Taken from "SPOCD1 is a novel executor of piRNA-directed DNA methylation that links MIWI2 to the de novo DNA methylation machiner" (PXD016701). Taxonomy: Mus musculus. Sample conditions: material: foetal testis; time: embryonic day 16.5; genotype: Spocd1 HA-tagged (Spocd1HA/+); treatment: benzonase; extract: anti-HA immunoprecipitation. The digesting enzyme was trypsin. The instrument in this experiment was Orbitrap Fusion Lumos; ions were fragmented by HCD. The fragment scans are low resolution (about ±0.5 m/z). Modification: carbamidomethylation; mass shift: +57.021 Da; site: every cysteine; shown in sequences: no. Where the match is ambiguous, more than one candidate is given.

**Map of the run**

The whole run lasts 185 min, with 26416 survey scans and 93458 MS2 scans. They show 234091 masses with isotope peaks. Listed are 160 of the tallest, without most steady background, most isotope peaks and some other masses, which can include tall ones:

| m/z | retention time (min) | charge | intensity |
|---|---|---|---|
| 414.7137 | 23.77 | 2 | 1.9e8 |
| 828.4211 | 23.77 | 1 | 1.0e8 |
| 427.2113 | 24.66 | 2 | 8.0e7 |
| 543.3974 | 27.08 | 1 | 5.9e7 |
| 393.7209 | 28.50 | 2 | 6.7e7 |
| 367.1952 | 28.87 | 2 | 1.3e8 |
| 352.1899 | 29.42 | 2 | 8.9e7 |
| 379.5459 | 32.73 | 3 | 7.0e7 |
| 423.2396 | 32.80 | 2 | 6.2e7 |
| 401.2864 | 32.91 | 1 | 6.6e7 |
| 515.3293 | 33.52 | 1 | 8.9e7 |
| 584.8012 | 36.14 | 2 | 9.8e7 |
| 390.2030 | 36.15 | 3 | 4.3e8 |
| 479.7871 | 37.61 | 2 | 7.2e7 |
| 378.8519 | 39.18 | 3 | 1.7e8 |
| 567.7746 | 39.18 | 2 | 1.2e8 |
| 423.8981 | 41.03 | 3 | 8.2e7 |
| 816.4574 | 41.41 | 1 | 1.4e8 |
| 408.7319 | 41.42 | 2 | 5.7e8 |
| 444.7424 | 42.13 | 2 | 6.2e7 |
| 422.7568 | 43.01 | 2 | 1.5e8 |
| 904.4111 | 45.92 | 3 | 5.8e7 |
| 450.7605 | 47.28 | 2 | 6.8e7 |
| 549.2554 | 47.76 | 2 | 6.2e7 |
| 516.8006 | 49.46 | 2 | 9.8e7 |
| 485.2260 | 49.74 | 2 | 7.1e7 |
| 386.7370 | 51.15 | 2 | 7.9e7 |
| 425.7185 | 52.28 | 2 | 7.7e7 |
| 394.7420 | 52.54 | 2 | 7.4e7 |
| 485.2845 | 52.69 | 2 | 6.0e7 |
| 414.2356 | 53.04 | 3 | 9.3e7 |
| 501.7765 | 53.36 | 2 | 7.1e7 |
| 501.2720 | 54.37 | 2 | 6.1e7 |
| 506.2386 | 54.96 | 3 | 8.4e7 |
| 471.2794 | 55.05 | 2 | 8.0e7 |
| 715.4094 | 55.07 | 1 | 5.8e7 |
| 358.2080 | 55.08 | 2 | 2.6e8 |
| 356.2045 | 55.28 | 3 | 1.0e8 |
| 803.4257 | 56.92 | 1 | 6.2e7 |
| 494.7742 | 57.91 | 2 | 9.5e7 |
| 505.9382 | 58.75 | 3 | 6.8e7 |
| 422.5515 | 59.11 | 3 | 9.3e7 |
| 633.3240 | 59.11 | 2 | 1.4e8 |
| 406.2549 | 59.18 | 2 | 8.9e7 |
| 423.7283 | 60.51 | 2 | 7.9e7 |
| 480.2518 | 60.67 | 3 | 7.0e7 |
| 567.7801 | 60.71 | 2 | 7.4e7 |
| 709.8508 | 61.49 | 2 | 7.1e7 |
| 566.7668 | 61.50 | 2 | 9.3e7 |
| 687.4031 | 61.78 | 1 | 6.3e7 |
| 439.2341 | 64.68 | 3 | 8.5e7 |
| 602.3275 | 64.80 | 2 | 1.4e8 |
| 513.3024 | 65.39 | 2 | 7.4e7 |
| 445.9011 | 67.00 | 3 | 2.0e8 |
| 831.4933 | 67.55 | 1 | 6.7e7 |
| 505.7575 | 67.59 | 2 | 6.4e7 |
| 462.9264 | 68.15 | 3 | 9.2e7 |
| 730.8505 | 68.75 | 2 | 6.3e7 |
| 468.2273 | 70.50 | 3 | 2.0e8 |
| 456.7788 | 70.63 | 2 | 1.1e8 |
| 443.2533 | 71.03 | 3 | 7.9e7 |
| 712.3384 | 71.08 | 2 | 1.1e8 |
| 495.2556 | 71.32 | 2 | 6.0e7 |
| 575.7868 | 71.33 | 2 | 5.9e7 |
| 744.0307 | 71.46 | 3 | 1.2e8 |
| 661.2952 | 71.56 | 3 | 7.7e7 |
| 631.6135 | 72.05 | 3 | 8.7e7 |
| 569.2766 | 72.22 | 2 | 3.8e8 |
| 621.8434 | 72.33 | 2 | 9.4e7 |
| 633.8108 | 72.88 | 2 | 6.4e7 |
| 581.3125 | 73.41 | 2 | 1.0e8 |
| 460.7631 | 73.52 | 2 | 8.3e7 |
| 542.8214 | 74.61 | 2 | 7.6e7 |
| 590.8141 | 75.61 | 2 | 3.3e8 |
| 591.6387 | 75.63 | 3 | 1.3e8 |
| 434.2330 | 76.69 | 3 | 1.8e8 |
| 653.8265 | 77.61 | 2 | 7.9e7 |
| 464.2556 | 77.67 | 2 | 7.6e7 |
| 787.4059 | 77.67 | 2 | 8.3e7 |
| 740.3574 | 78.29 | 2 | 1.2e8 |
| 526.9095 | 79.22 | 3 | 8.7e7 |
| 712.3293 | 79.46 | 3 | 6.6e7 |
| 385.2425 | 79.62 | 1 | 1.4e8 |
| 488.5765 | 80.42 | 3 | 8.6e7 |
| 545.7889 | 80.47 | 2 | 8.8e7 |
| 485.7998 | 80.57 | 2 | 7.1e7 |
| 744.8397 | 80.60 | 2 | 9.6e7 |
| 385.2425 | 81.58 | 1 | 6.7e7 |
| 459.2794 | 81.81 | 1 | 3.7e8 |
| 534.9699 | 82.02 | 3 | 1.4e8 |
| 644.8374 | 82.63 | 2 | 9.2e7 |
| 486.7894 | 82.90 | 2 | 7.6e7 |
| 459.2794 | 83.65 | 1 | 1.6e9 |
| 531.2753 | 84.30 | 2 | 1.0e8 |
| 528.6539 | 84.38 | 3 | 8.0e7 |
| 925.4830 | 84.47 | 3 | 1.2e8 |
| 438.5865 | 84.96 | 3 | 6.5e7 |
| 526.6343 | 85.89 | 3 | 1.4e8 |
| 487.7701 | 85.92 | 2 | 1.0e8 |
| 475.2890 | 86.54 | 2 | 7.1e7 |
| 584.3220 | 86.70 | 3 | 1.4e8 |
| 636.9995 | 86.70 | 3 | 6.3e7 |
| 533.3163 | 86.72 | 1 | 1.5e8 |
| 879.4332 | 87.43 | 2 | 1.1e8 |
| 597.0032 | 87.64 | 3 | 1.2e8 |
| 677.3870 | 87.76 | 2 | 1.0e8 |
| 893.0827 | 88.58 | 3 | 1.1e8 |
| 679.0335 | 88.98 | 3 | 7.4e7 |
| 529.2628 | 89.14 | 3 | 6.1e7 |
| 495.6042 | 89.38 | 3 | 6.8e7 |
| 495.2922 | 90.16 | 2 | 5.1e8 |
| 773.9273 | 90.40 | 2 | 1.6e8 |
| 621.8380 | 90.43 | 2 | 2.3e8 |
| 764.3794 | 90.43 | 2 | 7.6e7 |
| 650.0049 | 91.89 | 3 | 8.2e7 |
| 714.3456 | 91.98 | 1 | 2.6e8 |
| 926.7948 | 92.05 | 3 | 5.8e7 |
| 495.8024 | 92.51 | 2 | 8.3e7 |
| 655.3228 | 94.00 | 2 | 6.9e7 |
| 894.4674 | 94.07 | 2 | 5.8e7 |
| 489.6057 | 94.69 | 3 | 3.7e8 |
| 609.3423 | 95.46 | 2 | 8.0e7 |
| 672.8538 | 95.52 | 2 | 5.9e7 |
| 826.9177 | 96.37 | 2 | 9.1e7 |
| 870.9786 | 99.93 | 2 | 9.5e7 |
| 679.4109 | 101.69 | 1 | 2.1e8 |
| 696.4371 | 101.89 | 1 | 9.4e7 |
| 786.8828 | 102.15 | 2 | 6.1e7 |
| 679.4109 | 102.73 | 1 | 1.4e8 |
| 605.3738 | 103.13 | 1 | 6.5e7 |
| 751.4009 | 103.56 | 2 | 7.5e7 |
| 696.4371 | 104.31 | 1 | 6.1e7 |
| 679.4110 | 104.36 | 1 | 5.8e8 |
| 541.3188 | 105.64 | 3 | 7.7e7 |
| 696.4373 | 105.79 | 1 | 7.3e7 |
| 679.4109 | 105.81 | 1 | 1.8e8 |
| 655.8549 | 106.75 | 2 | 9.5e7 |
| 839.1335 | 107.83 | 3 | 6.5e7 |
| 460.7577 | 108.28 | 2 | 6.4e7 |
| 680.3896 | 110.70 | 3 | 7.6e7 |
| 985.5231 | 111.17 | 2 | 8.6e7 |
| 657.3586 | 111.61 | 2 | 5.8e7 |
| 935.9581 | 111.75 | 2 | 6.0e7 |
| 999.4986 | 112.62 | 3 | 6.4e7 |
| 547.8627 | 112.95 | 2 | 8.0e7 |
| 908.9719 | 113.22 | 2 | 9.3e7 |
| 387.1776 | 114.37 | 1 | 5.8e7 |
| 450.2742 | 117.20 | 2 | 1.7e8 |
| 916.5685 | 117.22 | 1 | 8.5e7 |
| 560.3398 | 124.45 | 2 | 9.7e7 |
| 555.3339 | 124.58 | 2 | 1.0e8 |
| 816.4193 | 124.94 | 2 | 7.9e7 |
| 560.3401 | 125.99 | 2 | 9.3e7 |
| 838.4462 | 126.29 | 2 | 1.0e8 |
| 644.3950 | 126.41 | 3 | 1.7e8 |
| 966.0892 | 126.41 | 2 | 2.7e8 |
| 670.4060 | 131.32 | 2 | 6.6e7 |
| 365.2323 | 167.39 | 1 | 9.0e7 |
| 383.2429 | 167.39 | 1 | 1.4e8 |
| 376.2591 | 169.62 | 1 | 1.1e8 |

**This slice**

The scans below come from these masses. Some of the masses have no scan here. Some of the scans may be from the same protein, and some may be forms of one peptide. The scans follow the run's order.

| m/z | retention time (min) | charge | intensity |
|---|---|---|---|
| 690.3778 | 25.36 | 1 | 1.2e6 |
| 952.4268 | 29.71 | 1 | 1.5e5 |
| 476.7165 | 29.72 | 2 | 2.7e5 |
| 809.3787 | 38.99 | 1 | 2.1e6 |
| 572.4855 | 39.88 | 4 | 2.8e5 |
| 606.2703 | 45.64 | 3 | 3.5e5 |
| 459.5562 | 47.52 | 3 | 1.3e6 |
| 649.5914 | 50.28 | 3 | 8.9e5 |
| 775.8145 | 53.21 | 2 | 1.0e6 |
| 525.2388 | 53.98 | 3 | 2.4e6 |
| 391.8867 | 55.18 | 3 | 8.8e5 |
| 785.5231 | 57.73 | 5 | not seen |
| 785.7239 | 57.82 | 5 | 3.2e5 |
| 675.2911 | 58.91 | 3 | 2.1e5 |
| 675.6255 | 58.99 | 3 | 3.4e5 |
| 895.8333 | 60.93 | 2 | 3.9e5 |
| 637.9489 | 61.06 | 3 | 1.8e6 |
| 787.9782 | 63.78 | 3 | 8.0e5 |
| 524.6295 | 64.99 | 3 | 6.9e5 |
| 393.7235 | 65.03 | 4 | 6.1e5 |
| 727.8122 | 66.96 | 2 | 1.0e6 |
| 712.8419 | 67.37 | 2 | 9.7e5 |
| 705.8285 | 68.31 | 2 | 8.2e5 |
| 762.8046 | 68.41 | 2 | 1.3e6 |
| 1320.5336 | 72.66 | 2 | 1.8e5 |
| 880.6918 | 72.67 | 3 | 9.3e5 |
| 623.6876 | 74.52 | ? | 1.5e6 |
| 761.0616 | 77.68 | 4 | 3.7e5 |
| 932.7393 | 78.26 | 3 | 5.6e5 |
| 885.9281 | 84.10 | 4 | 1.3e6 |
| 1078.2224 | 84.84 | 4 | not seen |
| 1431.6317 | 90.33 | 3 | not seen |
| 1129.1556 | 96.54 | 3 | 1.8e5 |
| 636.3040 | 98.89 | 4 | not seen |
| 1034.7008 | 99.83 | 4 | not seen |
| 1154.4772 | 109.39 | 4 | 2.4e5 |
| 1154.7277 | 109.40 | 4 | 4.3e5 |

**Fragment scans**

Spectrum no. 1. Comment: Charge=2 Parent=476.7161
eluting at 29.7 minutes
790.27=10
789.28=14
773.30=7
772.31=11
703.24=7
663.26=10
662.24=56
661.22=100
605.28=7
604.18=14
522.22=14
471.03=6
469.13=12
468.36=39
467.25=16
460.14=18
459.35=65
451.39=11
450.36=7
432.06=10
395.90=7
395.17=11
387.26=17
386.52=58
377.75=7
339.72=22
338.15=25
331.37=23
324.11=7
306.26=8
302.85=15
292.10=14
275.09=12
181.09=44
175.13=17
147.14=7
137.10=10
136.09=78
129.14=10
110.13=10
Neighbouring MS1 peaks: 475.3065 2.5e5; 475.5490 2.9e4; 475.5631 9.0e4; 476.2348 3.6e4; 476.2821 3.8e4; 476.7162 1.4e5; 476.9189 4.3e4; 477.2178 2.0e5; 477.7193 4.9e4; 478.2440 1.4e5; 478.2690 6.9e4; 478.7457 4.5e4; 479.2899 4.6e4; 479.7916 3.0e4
What each peak is: y1 +R (175.13), y2 +Y (338.15), y3 +E (467.25), y4 +H (604.18), y4 2+ (302.85), y5 +G (661.22), y5 2+ (331.37), y6 +Q (789.28), y6 2+ (395.17), b2 +YQ (292.10), y3-NH3 (450.36), y6-NH3 (772.31), b2-NH3 (275.09), imm H (110.13), y4 13C (605.28), y5 13C (662.24), y6-NH3 13C (773.30)
What it could be:
1. YQGHEYR (confident, 99%)

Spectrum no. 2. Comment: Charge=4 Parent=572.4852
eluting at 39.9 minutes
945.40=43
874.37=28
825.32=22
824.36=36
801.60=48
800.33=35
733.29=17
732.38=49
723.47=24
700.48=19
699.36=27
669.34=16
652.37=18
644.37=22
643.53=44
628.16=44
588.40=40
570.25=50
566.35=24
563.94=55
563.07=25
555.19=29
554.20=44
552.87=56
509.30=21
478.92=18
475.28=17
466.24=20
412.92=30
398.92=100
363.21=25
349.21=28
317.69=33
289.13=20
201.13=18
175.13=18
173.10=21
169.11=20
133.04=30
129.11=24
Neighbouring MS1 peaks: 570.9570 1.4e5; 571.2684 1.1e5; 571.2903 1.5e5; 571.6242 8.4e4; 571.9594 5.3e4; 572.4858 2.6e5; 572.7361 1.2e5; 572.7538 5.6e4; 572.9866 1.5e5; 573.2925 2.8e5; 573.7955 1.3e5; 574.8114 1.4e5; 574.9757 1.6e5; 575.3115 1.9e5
What each peak is: y1 +R (175.13), y5 (570.25), y6 +E (699.36), y7 +T (800.33), y9 2+ +GC (509.30), y10 2+ +S (552.87), y11 2+ +A (588.40), y12 2+ +Q (652.37), y13 2+ +C (732.38), y15 3+ +PV (554.20), b5 (628.16), b6 2+ +P (363.21), b7 +V (824.36), b7 2+ (412.92), y13-H2O 2+ (723.47), b7 13C (825.32)
What it could be:
1. LGHCCPVCQASGCTEGNSHR (confident, 99%)

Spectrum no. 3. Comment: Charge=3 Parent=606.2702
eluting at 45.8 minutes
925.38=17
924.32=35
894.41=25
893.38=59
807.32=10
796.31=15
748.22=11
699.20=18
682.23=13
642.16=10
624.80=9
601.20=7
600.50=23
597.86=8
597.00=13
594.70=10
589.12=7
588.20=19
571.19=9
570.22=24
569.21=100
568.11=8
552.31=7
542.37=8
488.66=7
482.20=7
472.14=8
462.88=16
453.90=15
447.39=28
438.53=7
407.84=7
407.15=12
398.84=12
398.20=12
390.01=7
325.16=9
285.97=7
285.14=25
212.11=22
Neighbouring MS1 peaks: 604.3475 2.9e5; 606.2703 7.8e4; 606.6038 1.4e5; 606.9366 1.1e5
What each peak is: y3 +HCR (472.14), y4 +P (569.21), y4 2+ (285.14), y5 +L (682.23), y6 +N (796.31), y7 +P (893.38), y7 2+ (447.39), y10 2+ +GPQ (588.20), b5 (482.20), b6 +C (642.16), b7 +G (699.20), b9 +PQ (924.32), b9 2+ (462.88), b12 2+ +PNL (624.80), y4-NH3 (552.31), b8 2+ or y6 2+ (398.84), b11 2+ or y15 3+ (568.11), p-H2O 3+ (600.50), y4 13C (570.22), y7 13C (894.41), b9 13C (925.38)
What it could be:
1. DGTAHCGPQPNLPHCR (confident, 99%)

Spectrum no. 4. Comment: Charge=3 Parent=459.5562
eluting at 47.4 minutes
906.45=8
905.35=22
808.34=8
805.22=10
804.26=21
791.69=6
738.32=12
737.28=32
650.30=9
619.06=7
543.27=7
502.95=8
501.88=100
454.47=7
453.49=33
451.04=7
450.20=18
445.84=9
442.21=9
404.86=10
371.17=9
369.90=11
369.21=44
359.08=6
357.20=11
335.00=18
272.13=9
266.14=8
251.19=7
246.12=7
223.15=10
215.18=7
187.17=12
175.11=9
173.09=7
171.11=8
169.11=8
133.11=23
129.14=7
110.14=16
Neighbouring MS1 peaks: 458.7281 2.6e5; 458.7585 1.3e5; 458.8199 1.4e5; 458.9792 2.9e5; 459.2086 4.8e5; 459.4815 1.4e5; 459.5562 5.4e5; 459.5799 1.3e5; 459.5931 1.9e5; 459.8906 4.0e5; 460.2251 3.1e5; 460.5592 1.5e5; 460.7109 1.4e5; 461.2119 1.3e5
What each peak is: y1 +R (175.11), y2 +P (272.13), y7 (808.34), y7 2+ (404.86), y8 +P (905.35), y9 2+ +P (501.88), y9 3+ (335.00), b2 +LT (215.18), b3-H2O (357.20), a2 (187.17), y6 2+ or b7 2+ (369.21), y6 or b7 (737.28), imm H (110.14), y8 13C (906.45)
What it could be:
1. LTCPPAPCAHPR (confident, 99%)

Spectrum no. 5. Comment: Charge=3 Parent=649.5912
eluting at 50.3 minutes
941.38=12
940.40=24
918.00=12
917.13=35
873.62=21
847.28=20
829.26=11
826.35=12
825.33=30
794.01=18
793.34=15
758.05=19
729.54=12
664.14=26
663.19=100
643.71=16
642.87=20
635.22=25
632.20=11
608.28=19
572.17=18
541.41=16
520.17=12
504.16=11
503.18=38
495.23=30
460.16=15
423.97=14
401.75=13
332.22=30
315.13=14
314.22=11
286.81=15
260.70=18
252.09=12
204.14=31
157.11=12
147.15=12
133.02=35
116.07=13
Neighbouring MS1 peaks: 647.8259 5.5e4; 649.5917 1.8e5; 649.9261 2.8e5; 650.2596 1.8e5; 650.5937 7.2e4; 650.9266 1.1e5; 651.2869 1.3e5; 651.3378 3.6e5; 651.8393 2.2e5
What each peak is: y1 +K (147.15), y2 +G (204.14), y3 +Q (332.22), y4 +Y (495.23), y5 +L (608.28), y7 +GC (825.33), y8 +D (940.40), y11 2+ +PSC (642.87), b4 (503.18), b4 2+ (252.09), b5 +C (663.19), b7 +PS (847.28), y3-H2O (314.22), a5 (635.22), a3 or y3-NH3 (315.13), b7-H2O or y14-H2O 2+ (829.26), b5 13C (664.14), y7 13C (826.35), y8 13C (941.38)
What it could be:
1. RDACCPSCDGCLYQGK (confident, 99%)

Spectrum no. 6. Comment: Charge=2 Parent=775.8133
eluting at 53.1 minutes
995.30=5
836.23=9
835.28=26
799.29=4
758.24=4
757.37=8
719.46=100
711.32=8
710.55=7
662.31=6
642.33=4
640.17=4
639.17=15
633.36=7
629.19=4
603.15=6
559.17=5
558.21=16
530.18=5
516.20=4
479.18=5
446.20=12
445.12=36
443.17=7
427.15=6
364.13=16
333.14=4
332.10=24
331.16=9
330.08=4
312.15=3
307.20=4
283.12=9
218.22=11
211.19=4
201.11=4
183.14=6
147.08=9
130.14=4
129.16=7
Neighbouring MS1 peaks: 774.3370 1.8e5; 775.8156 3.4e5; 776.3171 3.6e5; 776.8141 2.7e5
What each peak is: y1 +K (147.08), y2 +C (307.20), y3 +G (364.13), y4 +D (479.18), y5 +C (639.17), y7 +PV (835.28), y8 +C (995.30), y10 2+ +QC (642.33), y12 2+ +PG (719.46), b2 +IP (211.19), y1-H2O (129.16), a2 (183.14), y5 13C (640.17), y7 13C (836.23)
What it could be:
1. IPGQCCPVCDGCK (confident, 99%)

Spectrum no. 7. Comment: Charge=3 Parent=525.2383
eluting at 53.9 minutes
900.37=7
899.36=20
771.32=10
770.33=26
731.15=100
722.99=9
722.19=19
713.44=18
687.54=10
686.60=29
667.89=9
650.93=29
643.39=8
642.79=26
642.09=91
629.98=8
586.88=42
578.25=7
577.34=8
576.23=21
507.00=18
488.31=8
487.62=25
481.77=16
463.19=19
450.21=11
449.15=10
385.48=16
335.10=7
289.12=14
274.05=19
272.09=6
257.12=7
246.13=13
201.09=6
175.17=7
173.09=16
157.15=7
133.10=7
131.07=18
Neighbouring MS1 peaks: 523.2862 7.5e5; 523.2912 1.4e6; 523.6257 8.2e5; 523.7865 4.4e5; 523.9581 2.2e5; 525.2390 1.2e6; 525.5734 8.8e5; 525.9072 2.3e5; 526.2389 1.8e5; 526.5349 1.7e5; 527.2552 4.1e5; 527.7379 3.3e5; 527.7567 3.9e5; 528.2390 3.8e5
What each peak is: y1 +R (175.17), y2 +C (335.10), y3 +Q (463.19), y4 +I (576.23), y5 +H (713.44), y6 +G (770.33), y7 +E (899.36), y7 2+ (450.21), y8 2+ +L (507.00), y9 2+ +C (586.88), y10 2+ +Q (650.93), y11 2+ +C (731.15), y11 3+ (487.62), b2 +IC (274.05), y1-H2O (157.15), a2 (246.13), y6 2+ or y9-H2O 3+ (385.48), y4 13C (577.34), y6 13C (771.32), y7 13C (900.37)
What it could be:
1. ICQCLEGHIQCR (confident, 99%)

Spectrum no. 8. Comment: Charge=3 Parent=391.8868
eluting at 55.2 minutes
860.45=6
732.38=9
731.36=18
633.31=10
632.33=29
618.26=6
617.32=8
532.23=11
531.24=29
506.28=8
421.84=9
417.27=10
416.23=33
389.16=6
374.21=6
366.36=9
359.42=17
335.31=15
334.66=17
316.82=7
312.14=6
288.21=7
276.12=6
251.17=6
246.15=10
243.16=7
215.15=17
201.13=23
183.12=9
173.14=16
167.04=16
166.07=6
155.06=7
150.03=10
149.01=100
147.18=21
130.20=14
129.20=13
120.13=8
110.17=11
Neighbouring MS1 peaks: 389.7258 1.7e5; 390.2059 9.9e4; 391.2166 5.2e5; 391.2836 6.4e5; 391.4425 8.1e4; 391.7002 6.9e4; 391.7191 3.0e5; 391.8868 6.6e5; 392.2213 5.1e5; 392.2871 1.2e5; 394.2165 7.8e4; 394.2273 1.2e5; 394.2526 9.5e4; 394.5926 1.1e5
What each peak is: y1 +K (147.18), y3 +LR (416.23), y4 +D (531.24), y5 +T (632.33), y5 2+ (316.82), y6 +V (731.36), y6 2+ (366.36), y7 +E (860.45), b2 +LE (243.16), y7-H2O 2+ (421.84), a2 (215.15), y3 13C (417.27), y4 13C (532.23), y5 13C (633.31), y6 13C (732.38)
What it could be:
1. LEAEVTDLRK (confident, 99%)

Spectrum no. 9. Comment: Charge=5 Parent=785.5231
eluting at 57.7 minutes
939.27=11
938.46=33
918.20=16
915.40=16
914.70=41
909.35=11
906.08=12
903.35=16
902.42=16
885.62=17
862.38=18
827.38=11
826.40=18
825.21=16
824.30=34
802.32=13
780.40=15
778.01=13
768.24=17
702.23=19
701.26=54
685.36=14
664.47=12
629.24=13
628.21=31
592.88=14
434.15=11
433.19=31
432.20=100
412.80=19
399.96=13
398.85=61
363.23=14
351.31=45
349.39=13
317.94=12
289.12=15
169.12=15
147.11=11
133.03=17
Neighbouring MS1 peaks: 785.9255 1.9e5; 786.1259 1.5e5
Against scan 2, the neutral mass is about 1636.67 Da heavier. The peaks in common include that scan's b5, b6 2+, b7 and b7 2+.
What each peak is: y3 +PCR (432.20), y6 +PGD (701.26), y6 2+ (351.31), y7 +T (802.32), y8 +T (903.35), y23 3+ (885.62), y24 3+ +S (914.70), y25 3+ +A (938.46), b5 (628.21), b6 2+ +P (363.23), b7 +V (824.30), b7 2+ (412.80), b12 2+ (664.47), y3 13C (433.19), b5 13C (629.24), y6 13C (702.23), b7 13C (825.21)
What it could be:
1. LGHCCPVCQASGCTEGNSHRDHGQEWTTPGDPCR (probable, 90%)

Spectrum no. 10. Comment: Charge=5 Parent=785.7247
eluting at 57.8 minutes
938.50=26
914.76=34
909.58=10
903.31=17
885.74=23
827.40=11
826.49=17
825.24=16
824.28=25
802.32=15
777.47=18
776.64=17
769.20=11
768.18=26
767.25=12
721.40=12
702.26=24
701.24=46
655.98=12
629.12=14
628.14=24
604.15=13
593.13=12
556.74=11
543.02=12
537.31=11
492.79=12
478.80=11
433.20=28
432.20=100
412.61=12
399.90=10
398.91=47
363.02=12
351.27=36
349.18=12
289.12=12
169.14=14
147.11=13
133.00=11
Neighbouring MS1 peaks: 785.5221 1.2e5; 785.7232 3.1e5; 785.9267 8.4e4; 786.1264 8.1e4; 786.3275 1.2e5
What each peak is: y3 +PCR (432.20), y5 +GD (604.15), y6 +P (701.24), y6 2+ (351.27), y7 +T (802.32), y8 +T (903.31), y24 3+ (914.76), b5 (628.14), b6 2+ +P (363.02), b7 +V (824.28), b7 2+ (412.61), b8 2+ +C (492.79), b9 2+ +Q (556.74), y3 13C (433.20), y6 13C (702.26), b7 13C (825.24)
What it could be:
1. LGHCCPVCQASGCTEGNSHRDHGQEWTTPGDPCR isolated at M+1 (probable, 90%)

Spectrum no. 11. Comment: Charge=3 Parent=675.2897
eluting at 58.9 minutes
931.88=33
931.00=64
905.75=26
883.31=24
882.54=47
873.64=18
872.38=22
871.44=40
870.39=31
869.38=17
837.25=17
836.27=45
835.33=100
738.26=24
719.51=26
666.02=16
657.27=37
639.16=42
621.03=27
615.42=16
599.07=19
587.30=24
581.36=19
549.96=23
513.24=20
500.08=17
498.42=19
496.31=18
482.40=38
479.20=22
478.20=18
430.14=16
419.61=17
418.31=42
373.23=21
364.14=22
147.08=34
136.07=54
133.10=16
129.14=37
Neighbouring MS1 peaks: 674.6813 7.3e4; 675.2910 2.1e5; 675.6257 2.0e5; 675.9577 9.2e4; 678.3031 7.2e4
Compared with scan 6, the neutral mass is about 473.24 Da heavier. Shared peaks include that scan's y1, y3, y4, y5, y7 and y12 2+.
What each peak is: y1 +K (147.08), y3 +GC (364.14), y4 +D (479.20), y5 +C (639.16), y6 +V (738.26), y7 +P (835.33), y7 2+ (418.31), y8 2+ +C (498.42), y12 2+ (719.51), y15 2+ +GRI (882.54), y16 2+ +P (931.00), y16 3+ (621.03), b5 (587.30), b8 +PGQ (869.38), y1-H2O (129.14), imm Y (136.07), y7 13C (836.27)
What it could be:
1. YPGRIPGQCCPVCDGCK (confident, 99%)

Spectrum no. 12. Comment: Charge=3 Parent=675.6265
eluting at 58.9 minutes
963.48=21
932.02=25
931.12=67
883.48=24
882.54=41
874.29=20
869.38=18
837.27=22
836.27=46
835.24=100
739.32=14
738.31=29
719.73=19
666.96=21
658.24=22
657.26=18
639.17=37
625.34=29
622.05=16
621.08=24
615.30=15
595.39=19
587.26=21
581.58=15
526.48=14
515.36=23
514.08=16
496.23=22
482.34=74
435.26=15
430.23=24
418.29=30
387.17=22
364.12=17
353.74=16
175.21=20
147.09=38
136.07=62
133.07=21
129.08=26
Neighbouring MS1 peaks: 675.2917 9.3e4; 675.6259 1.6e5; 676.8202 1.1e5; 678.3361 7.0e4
What each peak is: y1 +K (147.09), y3 +GC (364.12), y5 +CD (639.17), y6 +V (738.31), y7 +P (835.24), y7 2+ (418.29), y12 2+ (719.73), y15 2+ +GRI (882.54), y16 2+ +P (931.12), b5 (587.26), b8 +PGQ (869.38), b8 2+ (435.26), b9 2+ +C (515.36), b10 2+ +C (595.39), y1-H2O (129.08), y16 3+ or y5-H2O (621.08), imm Y (136.07), y6 13C (739.32), y7 13C (836.27)
What it could be:
1. YPGRIPGQCCPVCDGCK isolated at M+1 (confident, 99%)

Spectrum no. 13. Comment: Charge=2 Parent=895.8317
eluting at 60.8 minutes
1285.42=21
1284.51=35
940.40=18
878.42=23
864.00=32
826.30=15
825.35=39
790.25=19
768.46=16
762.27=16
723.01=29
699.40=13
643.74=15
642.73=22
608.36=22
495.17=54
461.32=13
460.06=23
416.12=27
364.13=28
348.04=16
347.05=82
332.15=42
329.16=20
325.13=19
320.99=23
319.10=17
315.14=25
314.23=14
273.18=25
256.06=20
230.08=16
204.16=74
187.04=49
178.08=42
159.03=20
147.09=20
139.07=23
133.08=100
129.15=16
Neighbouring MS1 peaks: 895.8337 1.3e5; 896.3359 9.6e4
Compared with scan 5, the neutral mass is about 156.10 Da lighter. The peaks in common include scan 5's y1, y2, y3, y4, y5, y7, y8 and y11 2+. Moved by the same mass: that scan's b4 to 347.05 (b3 here).
What each peak is: y1 +K (147.09), y2 +G (204.16), y3 +Q (332.15), y4 +Y (495.17), y5 +L (608.36), y6 +C (768.46), y7 +G (825.35), y8 +D (940.40), y11 +PSC (1284.51), y11 2+ (642.73), y12 2+ +C (723.01), b2 +DA (187.04), b3 +C (347.05), y1-H2O (129.15), y3-H2O (314.23), y3-NH3 (315.14), b3-H2O (329.16), a2 (159.03), a3 (319.10), y7 13C (826.30), y11 13C (1285.42)
What it could be:
1. DACCPSCDGCLYQGK (confident, 99%)

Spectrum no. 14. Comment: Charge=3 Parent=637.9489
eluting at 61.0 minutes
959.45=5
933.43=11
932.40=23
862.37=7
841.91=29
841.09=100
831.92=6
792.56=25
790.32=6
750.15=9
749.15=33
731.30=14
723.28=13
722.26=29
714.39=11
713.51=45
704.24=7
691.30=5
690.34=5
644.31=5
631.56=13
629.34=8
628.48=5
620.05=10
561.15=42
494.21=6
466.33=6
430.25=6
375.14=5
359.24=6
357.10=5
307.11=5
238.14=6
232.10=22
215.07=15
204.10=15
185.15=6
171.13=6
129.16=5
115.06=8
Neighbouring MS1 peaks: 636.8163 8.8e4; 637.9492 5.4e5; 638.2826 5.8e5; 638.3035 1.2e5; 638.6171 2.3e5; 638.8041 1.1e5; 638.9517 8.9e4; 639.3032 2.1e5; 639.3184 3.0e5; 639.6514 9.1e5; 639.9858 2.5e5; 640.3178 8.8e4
What each peak is: y2 +CK (307.11), y6 (722.26), y8 +PL (932.40), y12 2+ (713.51), y13 2+ +A (749.15), y14 2+ +S (792.56), y15 2+ +P (841.09), y15 3+ (561.15), b2 +AC (232.10), b12 2+ (644.31), y1-H2O (129.16), y15-H2O 2+ (831.92), a2 (204.10), y8 13C (933.43)
What it could be:
1. ACPSAPCVHPLPGTCCK (confident, 99%)

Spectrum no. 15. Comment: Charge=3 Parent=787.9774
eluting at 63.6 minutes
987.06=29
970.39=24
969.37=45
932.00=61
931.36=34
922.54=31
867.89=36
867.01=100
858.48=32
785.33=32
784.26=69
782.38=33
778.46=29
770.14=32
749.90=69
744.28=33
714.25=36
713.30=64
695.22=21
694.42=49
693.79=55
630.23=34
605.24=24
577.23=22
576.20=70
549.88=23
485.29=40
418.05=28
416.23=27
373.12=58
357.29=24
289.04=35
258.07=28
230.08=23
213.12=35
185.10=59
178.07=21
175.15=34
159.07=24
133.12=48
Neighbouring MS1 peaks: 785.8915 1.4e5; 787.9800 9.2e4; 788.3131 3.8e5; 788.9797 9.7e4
What each peak is: y1 +R (175.15), y3 +QL (416.23), y4 +C (576.20), y5 +H (713.30), y5 2+ (357.29), y6 +A (784.26), y8 +GQ (969.37), y8 2+ (485.29), y9 2+ +E (549.88), y11 2+ +CQ (693.79), y13 2+ +CW (867.01), y14 2+ +E (931.36), y17 3+ +PCQ (749.90), b2 +DP (213.12), b3 +C (373.12), b5 +QE (630.23), a2 (185.10), y10-NH3 2+ or y10-H2O 2+ (605.24), imm W (159.07), y4 13C (577.23), y5 13C (714.25), y6 13C (785.33), y8 13C (970.39)
What it could be:
1. DPCQECWCQEGQAHCQLR (confident, 99%)

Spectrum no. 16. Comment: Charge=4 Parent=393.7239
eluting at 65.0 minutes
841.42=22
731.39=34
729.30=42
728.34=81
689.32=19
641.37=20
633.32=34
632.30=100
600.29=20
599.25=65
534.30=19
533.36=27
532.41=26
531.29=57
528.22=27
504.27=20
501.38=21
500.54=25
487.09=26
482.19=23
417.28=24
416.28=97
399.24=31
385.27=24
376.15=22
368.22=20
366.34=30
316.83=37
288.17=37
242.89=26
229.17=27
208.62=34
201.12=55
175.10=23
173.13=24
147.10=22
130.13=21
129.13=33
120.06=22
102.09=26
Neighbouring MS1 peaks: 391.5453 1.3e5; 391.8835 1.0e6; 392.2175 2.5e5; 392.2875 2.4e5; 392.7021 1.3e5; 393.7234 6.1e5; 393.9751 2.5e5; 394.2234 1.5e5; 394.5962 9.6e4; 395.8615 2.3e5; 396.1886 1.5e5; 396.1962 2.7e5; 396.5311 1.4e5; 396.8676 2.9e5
Against scan 8, this peptide measures about 398.23 Da heavier. Shared peaks include scan 8's y1, y3, y4, y5, y5 2+, y6 and y6 2+. Shifted by that mass: scan 8's b2 to 641.37 (b5 here).
What each peak is: y1 +K (147.10), y3 +LR (416.28), y3 2+ (208.62), y4 +D (531.29), y5 +T (632.30), y5 2+ (316.83), y6 +V (731.39), y6 2+ (366.34), y12 3+ (487.09), b3 +LER (399.24), b5 +LE (641.37), b7 +AE (841.42), y1-H2O (129.13), y3 13C (417.28), y4 13C (532.41), y5 13C (633.32)
What it could be:
1. LERLEAEVTDLRK (confident, 99%)

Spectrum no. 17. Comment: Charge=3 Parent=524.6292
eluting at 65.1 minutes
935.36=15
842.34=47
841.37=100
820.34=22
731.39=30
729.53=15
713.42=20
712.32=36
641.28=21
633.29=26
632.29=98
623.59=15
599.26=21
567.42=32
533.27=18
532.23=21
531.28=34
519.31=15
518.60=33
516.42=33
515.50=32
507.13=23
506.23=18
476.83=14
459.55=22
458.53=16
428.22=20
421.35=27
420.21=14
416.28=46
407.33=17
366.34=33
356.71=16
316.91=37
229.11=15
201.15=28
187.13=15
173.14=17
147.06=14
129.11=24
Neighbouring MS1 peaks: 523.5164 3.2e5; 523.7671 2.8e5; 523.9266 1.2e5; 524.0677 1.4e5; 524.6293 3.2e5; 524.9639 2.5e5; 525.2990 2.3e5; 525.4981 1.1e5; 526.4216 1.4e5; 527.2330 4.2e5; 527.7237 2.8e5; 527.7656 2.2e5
The same neutral mass as scan 16, at another charge and at about the same time. The peaks in common include scan 16's b7, y1, y3, y4, y5, y5 2+, y6 and y6 2+.
What each peak is: y1 +K (147.06), y3 +LR (416.28), y4 +D (531.28), y5 +T (632.29), y5 2+ (316.91), y6 +V (731.39), y6 2+ (366.34), b5 (641.28), b6 +A (712.32), b6 2+ (356.71), b7 +E (841.37), b7 2+ (421.35), y1-H2O (129.11), p-H2O 3+ (518.60), y5 13C (633.29), b7 13C (842.34)
What it could be:
1. LERLEAEVTDLRK (confident, 99%)

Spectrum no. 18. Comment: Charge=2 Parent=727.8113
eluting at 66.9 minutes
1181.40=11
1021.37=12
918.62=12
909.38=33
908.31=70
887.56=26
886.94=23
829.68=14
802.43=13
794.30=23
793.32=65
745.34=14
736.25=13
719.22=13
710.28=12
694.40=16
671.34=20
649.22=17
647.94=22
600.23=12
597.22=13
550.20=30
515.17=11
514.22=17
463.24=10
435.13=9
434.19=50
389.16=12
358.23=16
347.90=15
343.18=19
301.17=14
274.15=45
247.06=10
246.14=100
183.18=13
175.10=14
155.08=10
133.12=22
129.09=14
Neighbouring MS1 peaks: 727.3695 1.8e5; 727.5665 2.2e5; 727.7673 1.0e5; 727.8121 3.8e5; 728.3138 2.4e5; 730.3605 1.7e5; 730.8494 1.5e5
What each peak is: y1 +R (175.10), y3 +CQ (463.24), y4 +S (550.20), y5 +V (649.22), y6 +S (736.25), y7 +G (793.32), y8 +D (908.31), y9 +L (1021.37), y10 +C (1181.40), y11 2+ +L (647.94), b2 +CL (274.15), b3 +C (434.19), a1 (133.12), a2 (246.14), b3 13C (435.13), y7 13C (794.30), y8 13C (909.38)
What it could be:
1. CLCLDGSVSCQR (confident, 99%)

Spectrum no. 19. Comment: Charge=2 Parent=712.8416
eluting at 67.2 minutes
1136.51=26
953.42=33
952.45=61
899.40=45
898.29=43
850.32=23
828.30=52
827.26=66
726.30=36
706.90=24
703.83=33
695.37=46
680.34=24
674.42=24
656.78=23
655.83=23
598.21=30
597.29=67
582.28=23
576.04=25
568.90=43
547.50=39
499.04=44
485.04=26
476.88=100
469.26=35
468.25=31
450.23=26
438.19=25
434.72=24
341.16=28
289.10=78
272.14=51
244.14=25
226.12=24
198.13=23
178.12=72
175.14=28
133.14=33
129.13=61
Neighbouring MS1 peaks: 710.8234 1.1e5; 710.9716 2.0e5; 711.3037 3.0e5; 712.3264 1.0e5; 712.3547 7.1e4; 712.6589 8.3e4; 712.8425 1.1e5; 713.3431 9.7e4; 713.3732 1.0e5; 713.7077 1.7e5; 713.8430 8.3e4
What each peak is: y1 +R (175.14), y2 +P (272.14), y4 +PV (468.25), y5 +N (582.28), y6 +L (695.37), y8 +PC (952.45), y8 2+ (476.88), y10 +PS (1136.51), y10 2+ (568.90), b2 +CQ (289.10), y4-H2O (450.23), a1 (133.14), p-H2O 2+ (703.83), y8 13C (953.42)
What it could be:
1. CQPSPCLNPVPR (confident, 99%)

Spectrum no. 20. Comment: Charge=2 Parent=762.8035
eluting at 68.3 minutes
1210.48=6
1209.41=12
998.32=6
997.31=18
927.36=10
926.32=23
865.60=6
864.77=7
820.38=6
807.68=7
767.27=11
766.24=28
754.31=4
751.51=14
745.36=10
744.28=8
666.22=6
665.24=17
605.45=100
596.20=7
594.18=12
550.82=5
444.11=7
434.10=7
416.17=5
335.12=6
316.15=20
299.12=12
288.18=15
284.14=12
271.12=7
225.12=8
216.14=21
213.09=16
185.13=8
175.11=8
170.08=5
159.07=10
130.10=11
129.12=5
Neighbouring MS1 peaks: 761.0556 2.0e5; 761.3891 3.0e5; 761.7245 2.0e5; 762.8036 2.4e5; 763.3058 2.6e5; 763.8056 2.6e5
What each peak is: y1 +R (175.11), y2 +C (335.12), y3 +V (434.10), y4 +C (594.18), y5 +A (665.24), y6 +T (766.24), y7 +C (926.32), y8 +A (997.31), y10 +PD (1209.41), y10 2+ (605.45), b2 +WE (316.15), y3-H2O (416.17), y10-H2O 2+ (596.20), a2 (288.18), y5 13C (666.22), y6 13C (767.27), y7 13C (927.36), y8 13C (998.32), y10 13C (1210.48)
What it could be:
1. WEPDACTACVCR (confident, 99%)

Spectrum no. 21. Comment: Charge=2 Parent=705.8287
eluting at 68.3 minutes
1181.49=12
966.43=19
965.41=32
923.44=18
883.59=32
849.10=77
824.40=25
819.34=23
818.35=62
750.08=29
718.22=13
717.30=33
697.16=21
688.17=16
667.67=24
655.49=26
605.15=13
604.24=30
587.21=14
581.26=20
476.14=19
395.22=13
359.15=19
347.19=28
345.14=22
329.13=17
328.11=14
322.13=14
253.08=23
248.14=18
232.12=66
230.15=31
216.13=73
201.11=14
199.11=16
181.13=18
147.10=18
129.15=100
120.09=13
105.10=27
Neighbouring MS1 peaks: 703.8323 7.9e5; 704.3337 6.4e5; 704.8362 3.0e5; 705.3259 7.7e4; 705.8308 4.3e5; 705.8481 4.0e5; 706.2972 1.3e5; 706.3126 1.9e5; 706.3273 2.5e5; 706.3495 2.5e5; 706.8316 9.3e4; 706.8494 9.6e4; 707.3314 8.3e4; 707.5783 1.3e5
What each peak is: y2 +GR (232.12), y3 +N(deam) (347.19), y4 +E (476.14), y5 +Q (604.24), y6 +L (717.30), y6 2+ (359.15), y7 +T (818.35), y8 +F (965.41), b2 +SQ (216.13), b3 +E (345.14), y3-H2O (329.13), y5-NH3 (587.21), b2-NH3 (199.11), b3-NH3 (328.11), imm F (120.09), y5 13C (605.15), y6 13C (718.22), y7 13C (819.34), y8 13C (966.43)
What it could be:
1. SQETFTLQEN(deam)GR (confident, 99%)

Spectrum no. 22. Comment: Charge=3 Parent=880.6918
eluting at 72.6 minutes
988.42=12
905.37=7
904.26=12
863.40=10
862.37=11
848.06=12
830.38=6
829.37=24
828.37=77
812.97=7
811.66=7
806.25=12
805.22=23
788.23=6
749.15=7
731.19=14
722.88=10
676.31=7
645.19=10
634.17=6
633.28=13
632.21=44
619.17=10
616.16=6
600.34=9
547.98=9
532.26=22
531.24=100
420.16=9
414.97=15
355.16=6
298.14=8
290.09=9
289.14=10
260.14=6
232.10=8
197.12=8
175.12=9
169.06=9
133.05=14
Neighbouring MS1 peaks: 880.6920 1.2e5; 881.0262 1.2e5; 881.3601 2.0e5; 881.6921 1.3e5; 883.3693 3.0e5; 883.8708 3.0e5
What each peak is: y1 +R (175.12), y4 +PCV (531.24), y5 +T (632.21), y6 +V (731.19), y7 +P (828.37), y8 +C (988.42), y10 2+ +QD (616.16), b2 +CV (260.14), b3 +C (420.16), b5 +QA (619.17), b6 +G (676.31), b7 +E (805.22), b8 +V (904.26), b7-NH3 (788.23), a1 (133.05), a2 (232.10), y4 13C (532.26), y5 13C (633.28), b7 13C (806.25), y7 13C (829.37), b8 13C (905.37)
What it could be:
1. CVCQAGEVSCEEQDCPVTPCVR (confident, 99%)

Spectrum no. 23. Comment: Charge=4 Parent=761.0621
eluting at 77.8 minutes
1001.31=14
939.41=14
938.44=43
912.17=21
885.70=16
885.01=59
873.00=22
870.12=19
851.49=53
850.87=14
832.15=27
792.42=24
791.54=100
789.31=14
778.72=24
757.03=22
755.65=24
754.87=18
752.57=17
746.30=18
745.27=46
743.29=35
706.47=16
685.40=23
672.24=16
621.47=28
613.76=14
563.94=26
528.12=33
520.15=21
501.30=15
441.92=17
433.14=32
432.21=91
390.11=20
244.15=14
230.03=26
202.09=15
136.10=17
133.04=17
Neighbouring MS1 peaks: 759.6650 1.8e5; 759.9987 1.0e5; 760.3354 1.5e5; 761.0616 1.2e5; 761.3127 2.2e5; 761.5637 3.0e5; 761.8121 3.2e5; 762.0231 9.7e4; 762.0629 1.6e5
What each peak is: y3 +PCR (432.21), y6 +PTD (745.27), y7 2+ +H (441.92), y9 2+ +FP (563.94), y10 2+ +D (621.47), y12 2+ +GA (685.40), y13 2+ +N(deam) (743.29), y14 2+ +P (791.54), y14 3+ (528.12), y15 2+ +Y (873.00), y17 2+ +KE (1001.31), y22 3+ (832.15), y23 3+ +G (851.49), y24 3+ +T (885.01), y25 3+ +C (938.44), b2 +ND (230.03), b3 +C (390.11), a2 (202.09), imm Y (136.10), y3 13C (433.14), y6 13C (746.30)
What it could be:
1. NDCTGCAFGGKEYPN(deam)GADFPHPTDPCR (probable, 95%)

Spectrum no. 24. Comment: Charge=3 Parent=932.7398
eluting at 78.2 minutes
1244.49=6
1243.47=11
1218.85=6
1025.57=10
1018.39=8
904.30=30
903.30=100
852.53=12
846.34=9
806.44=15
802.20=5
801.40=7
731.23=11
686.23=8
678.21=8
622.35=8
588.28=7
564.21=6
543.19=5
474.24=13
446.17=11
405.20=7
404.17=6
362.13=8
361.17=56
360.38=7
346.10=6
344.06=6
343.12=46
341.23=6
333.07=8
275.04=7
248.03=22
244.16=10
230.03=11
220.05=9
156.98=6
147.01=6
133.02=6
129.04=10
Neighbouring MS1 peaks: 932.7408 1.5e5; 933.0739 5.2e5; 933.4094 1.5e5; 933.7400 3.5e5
What each peak is: y1 +K (147.01), y2 +P (244.16), y3 +C (404.17), y4 +C (564.21), y7 +PGQ (846.34), y8 +G (903.30), y9 +N(deam) (1018.39), y11 +PQ (1243.47), y11 2+ (622.35), y12 2+ +K (686.23), y15 2+ +TCA (852.53), y21 2+ (1218.85), b2 +CS (248.03), b3 +L (361.17), b4 +I (474.24), b5 +N (588.28), y1-H2O (129.04), b2-H2O (230.03), b3-H2O (343.12), a1 (133.02), a2 (220.05), a3 (333.07), a4 (446.17), b6-NH3 or y6-H2O (731.23), b3 13C (362.13), y8 13C (904.30), y11 13C (1244.49)
What it could be:
1. CSLINCPFTTCAKPQN(deam)GPGQCCPK (probable, 90%)

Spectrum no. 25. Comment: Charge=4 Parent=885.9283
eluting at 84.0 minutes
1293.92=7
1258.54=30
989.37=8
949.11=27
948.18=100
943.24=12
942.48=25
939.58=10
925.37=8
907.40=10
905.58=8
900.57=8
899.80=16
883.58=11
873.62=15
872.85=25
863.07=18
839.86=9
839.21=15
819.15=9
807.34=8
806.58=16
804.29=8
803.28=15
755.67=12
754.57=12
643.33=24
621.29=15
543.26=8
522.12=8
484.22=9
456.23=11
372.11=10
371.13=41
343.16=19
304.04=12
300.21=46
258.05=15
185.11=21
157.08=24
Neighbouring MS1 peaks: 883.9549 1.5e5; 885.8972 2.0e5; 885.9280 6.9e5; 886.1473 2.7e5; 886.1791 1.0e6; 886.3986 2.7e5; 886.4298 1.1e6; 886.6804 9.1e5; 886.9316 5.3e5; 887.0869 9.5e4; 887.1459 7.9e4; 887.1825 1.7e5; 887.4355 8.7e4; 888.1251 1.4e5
What each peak is: y2 +ER (304.04), y5 +PLE (643.33), y6 +C (803.28), y7 +W (989.37), y21 2+ (1258.54), y21 3+ (839.21), y22 2+ +A (1293.92), y23 3+ +Q (905.58), b2 +LA (185.11), b3 +D (300.21), b4 +A (371.13), b5 +I (484.22), b17 2+ (872.85), a4 (343.16), a5 (456.23), a6 (543.26), a2 or y1-H2O (157.08), y12 2+ or y20 3+ (806.58), y15 2+ or y24 3+ (948.18), b4 13C (372.11), y6 13C (804.29)
What it could be:
1. LADAISQQQAPSHSLVPGETHQQQWCPLEER (confident, 99%)

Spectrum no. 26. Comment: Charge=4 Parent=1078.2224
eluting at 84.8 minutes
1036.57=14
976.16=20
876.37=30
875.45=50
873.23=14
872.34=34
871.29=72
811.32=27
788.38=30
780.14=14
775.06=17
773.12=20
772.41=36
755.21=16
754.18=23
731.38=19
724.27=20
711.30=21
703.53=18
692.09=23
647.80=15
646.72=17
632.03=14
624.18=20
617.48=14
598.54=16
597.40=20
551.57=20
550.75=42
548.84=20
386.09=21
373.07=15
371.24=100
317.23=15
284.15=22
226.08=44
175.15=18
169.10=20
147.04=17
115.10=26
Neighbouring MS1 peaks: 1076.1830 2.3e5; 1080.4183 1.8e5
What each peak is: y1 +R (175.15), y3 +PV (371.24), y6 +NM(ox)V (731.38), y7 +G (788.38), y8 +S (875.45), y10 2+ +PQ (550.75), y14 2+ (772.41), b2 +RC (317.23), b5 +PPL (624.18), b6 +S (711.30), b7 +C (871.29), b9 2+ +PQ (548.84), b10 2+ +P (597.40), b11 2+ +V (646.72), b12 2+ +L (703.53), b13 2+ +T (754.18), a3 (386.09), b7 13C (872.34), y8 13C (876.37)
What it could be:
1. RCPPLSCPQPVLTPGDCCPQCPDAPADCPQSGNM(ox)VPVR isolated at M+3 (probable, 85%)

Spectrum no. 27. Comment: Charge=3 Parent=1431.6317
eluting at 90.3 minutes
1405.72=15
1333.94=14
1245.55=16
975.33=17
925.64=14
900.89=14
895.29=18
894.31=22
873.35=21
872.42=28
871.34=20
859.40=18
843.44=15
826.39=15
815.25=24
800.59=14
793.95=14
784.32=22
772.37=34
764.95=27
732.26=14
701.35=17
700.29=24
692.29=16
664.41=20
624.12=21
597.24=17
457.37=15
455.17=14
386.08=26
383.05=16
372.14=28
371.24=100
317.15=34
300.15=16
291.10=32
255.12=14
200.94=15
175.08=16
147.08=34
What each peak is: y1 +R (175.08), y3 +PV (371.24), y7 (772.37), y8 +S (859.40), b2 +RC (317.15), b7 (871.34), b10 2+ +PQP (597.24), b12 +VL (1405.72), b2-NH3 (300.15), a3 (386.08), y3 13C (372.14)
What it could be:
1. RCPPLSCPQPVLTPGDCCPQCPDAPADCPQSGNMVPVR isolated at M+2 (possible, 55%)

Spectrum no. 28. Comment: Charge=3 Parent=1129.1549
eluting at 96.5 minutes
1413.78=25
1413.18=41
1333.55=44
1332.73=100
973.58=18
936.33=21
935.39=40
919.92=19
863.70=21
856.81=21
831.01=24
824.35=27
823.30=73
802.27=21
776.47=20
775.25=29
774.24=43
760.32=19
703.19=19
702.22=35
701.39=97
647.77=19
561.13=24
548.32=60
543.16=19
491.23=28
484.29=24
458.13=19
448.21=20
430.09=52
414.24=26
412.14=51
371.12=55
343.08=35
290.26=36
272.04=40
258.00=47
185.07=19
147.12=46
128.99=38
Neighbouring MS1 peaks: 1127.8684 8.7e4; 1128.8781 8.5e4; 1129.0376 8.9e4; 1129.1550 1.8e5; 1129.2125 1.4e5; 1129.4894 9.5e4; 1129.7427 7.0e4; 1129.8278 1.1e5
What each peak is: y7 (823.30), y7 2+ (412.14), y11 2+ (647.77), y16 2+ (935.39), y21 3+ (802.27), y22 3+ +Y (856.81), y23 2+ +P (1332.73), b2 +EC (290.26), b4 +AS (448.21), b5 +L (561.13), b8 2+ +CPY (491.23), b2-H2O (272.04), b3-H2O (343.08), b4-H2O (430.09), b5-H2O (543.16), y7 13C (824.35)
What it could be:
1. ECASLCPYPARPLPGTCCPVCDGCFLNGR isolated at M+1 (probable, 90%)

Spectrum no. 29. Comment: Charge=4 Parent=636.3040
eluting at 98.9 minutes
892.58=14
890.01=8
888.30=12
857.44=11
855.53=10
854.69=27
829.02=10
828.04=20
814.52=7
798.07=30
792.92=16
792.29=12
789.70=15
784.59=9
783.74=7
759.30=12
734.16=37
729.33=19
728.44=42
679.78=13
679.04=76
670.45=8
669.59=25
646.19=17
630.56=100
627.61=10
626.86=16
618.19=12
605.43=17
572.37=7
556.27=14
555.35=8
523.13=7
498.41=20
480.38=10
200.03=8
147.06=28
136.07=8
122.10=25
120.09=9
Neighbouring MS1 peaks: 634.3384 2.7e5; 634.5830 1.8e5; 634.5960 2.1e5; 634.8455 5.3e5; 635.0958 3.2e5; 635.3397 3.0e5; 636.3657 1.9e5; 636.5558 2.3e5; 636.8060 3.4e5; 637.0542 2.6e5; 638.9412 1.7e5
What each peak is: y8 2+ (498.41), y10 2+ +VD (605.43), y11 2+ +F (679.04), y12 2+ +V (728.44), y14 2+ +AQ (828.04), y15 2+ +E (892.58), b5 (646.19), b6 +L (759.30), b7 +E (888.30), a5 (618.19), y13 2+ or y6-NH3 (792.29), imm F (120.09)
What it could be:
1. CPDCILEAQVFVDGERFPHPR (confident, 99%)

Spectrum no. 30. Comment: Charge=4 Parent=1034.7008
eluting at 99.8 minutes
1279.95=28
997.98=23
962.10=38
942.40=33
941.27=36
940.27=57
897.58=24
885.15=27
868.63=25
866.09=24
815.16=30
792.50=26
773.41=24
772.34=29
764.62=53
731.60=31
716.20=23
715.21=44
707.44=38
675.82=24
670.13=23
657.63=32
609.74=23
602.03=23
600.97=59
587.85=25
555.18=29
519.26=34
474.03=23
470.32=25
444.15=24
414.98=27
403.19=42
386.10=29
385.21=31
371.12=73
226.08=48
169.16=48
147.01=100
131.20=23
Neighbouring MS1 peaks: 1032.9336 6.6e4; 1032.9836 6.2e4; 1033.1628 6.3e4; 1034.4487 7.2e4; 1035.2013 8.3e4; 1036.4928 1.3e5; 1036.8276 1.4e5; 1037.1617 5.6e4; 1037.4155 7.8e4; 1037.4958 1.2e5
What each peak is: y3 +PVR (371.12), y4 +V (470.32), y7 +GNM (772.34), b5 (555.18), b8 +CPQ (940.27), b9 2+ +P (519.26), b12 2+ +VLT (675.82), b6 or y6 (715.21), b8 13C (941.27)
What it could be:
1. CPPLSCPQPVLTPGDCCPQCPDAPADCPQSGNMVPVR isolated at M+1 (likely, 80%)
2. CPPLSCPQPVLTPGDCCPQCPDAPADCPQSGN(deam)MVPVR (unlikely, 10%)
A deamidated peptide is hard to tell from a heavier isotope of the unmodified one.

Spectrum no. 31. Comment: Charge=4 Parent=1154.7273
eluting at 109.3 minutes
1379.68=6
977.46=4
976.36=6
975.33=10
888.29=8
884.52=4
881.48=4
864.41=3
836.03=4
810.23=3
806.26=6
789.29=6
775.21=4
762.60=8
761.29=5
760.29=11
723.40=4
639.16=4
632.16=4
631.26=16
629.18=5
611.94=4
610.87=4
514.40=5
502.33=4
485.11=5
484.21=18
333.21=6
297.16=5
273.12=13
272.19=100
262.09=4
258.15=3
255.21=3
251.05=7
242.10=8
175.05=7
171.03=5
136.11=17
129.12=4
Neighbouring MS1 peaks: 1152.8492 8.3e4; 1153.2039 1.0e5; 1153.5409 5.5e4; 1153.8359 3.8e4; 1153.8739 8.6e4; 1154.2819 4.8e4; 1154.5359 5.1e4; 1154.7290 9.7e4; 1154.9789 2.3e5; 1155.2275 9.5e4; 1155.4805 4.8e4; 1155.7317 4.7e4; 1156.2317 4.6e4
What each peak is: y1 +R (175.05), y2 +P (272.19), y4 +PD (484.21), y5 +F (631.26), y6 +E (760.29), y7 +Q (888.29), y8 +S (975.33), b2 +TC (262.09), b3 +A (333.21), b6 +PAQ (629.18), b7 +C (789.29), imm Y (136.11), y4 13C (485.11), y5 13C (632.16)
What it could be:
1. TCAPAQCPFPTREDCCPACDSCDYLGVSYLSSQEFPDPR isolated at M+2 (probable, 90%)

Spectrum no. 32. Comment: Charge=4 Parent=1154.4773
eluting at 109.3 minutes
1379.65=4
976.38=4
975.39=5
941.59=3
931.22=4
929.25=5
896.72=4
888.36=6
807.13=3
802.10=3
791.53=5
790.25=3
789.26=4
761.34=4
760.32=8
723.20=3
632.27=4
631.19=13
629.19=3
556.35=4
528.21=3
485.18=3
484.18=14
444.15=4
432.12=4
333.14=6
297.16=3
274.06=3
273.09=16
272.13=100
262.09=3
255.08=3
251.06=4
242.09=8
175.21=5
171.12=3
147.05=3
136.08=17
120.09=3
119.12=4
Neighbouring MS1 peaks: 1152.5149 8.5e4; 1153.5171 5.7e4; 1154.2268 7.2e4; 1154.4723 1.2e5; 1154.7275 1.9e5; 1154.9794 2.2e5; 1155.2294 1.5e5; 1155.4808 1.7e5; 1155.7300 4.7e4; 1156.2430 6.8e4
What each peak is: y1 +R (175.21), y2 +P (272.13), y4 +PD (484.18), y5 +F (631.19), y6 +E (760.32), y7 +Q (888.36), y8 +S (975.39), y14 2+ (791.53), b2 +TC (262.09), b3 +A (333.14), b6 +PAQ (629.19), b7 +C (789.26), y2-NH3 (255.08), imm Y (136.08), y4 13C (485.18), y5 13C (632.27), y6 13C (761.34)
What it could be:
1. TCAPAQCPFPTREDCCPACDSCDYLGVSYLSSQEFPDPR isolated at M+1 (probable, 90%)

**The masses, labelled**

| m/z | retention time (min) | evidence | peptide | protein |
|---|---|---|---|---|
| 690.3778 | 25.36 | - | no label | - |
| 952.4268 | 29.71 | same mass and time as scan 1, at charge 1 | YQGHEYR | Kcp |
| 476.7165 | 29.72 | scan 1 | YQGHEYR | Kcp |
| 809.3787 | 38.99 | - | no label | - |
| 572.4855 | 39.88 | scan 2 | LGHCCPVCQASGCTEGNSHR | Kcp |
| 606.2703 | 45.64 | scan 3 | DGTAHCGPQPNLPHCR | Kcp |
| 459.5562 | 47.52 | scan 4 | LTCPPAPCAHPR | Kcp |
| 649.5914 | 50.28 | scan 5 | RDACCPSCDGCLYQGK | Kcp |
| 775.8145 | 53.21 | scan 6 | IPGQCCPVCDGCK | Kcp |
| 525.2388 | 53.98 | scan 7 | ICQCLEGHIQCR | Kcp |
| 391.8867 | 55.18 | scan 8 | LEAEVTDLRK | Kcp |
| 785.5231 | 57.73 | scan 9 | LGHCCPVCQASGCTEGNSHRDHGQEWTTPGDPCR | Kcp |
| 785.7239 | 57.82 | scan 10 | LGHCCPVCQASGCTEGNSHRDHGQEWTTPGDPCR isolated at M+1 | Kcp |
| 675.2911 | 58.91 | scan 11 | YPGRIPGQCCPVCDGCK | Kcp |
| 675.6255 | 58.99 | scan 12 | YPGRIPGQCCPVCDGCK isolated at M+1 | Kcp |
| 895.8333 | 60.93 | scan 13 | DACCPSCDGCLYQGK | Kcp |
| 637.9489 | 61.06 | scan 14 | ACPSAPCVHPLPGTCCK | Kcp |
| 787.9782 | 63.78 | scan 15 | DPCQECWCQEGQAHCQLR | Kcp |
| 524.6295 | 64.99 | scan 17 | LERLEAEVTDLRK | Kcp |
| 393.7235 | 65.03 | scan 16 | LERLEAEVTDLRK | Kcp |
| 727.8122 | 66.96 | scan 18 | CLCLDGSVSCQR | Kcp |
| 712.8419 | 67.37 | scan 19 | CQPSPCLNPVPR | Kcp |
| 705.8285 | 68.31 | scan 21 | SQETFTLQEN(deam)GR | Kcp |
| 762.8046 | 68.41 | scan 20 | WEPDACTACVCR | Kcp |
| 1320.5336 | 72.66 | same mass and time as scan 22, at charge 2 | CVCQAGEVSCEEQDCPVTPCVR | Kcp |
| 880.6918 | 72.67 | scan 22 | CVCQAGEVSCEEQDCPVTPCVR | Kcp |
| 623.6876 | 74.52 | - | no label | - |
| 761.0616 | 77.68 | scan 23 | NDCTGCAFGGKEYPN(deam)GADFPHPTDPCR | Kcp |
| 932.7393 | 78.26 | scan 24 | CSLINCPFTTCAKPQN(deam)GPGQCCPK | Kcp |
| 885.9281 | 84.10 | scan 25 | LADAISQQQAPSHSLVPGETHQQQWCPLEER | Kcp |
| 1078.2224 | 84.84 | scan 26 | RCPPLSCPQPVLTPGDCCPQCPDAPADCPQSGNM(ox)VPVR isolated at M+3 | Kcp |
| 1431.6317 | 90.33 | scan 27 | RCPPLSCPQPVLTPGDCCPQCPDAPADCPQSGNMVPVR isolated at M+2 (uncertain) | Kcp, if the peptide is right |
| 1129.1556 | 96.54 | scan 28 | ECASLCPYPARPLPGTCCPVCDGCFLNGR isolated at M+1 | Kcp |
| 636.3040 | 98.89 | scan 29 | CPDCILEAQVFVDGERFPHPR | Kcp |
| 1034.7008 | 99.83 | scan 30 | CPPLSCPQPVLTPGDCCPQCPDAPADCPQSGNMVPVR isolated at M+1 (uncertain) | Kcp |
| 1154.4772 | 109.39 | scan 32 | TCAPAQCPFPTREDCCPACDSCDYLGVSYLSSQEFPDPR isolated at M+1 | Kcp |
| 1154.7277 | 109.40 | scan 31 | TCAPAQCPFPTREDCCPACDSCDYLGVSYLSSQEFPDPR isolated at M+2 | Kcp |

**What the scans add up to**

- Scans 1, 2, 3, 4, 5, 6, 7, 8, 9, 10, 11, 12, 13, 14, 15, 16, 17, 18, 19, 20, 21, 22, 23, 24, 25, 26, 28, 29, 30, 31 and 32: 27 peptides of Kielin/chordin-like protein (Kcp, Q3U492). These scans cover residues 34-77, 107-134, 231-288, 291-319, 357-392, 396-417, 519-625, 640-677, 692-731 and 762-800 of its 1550 residues. Scan 27 may belong here too.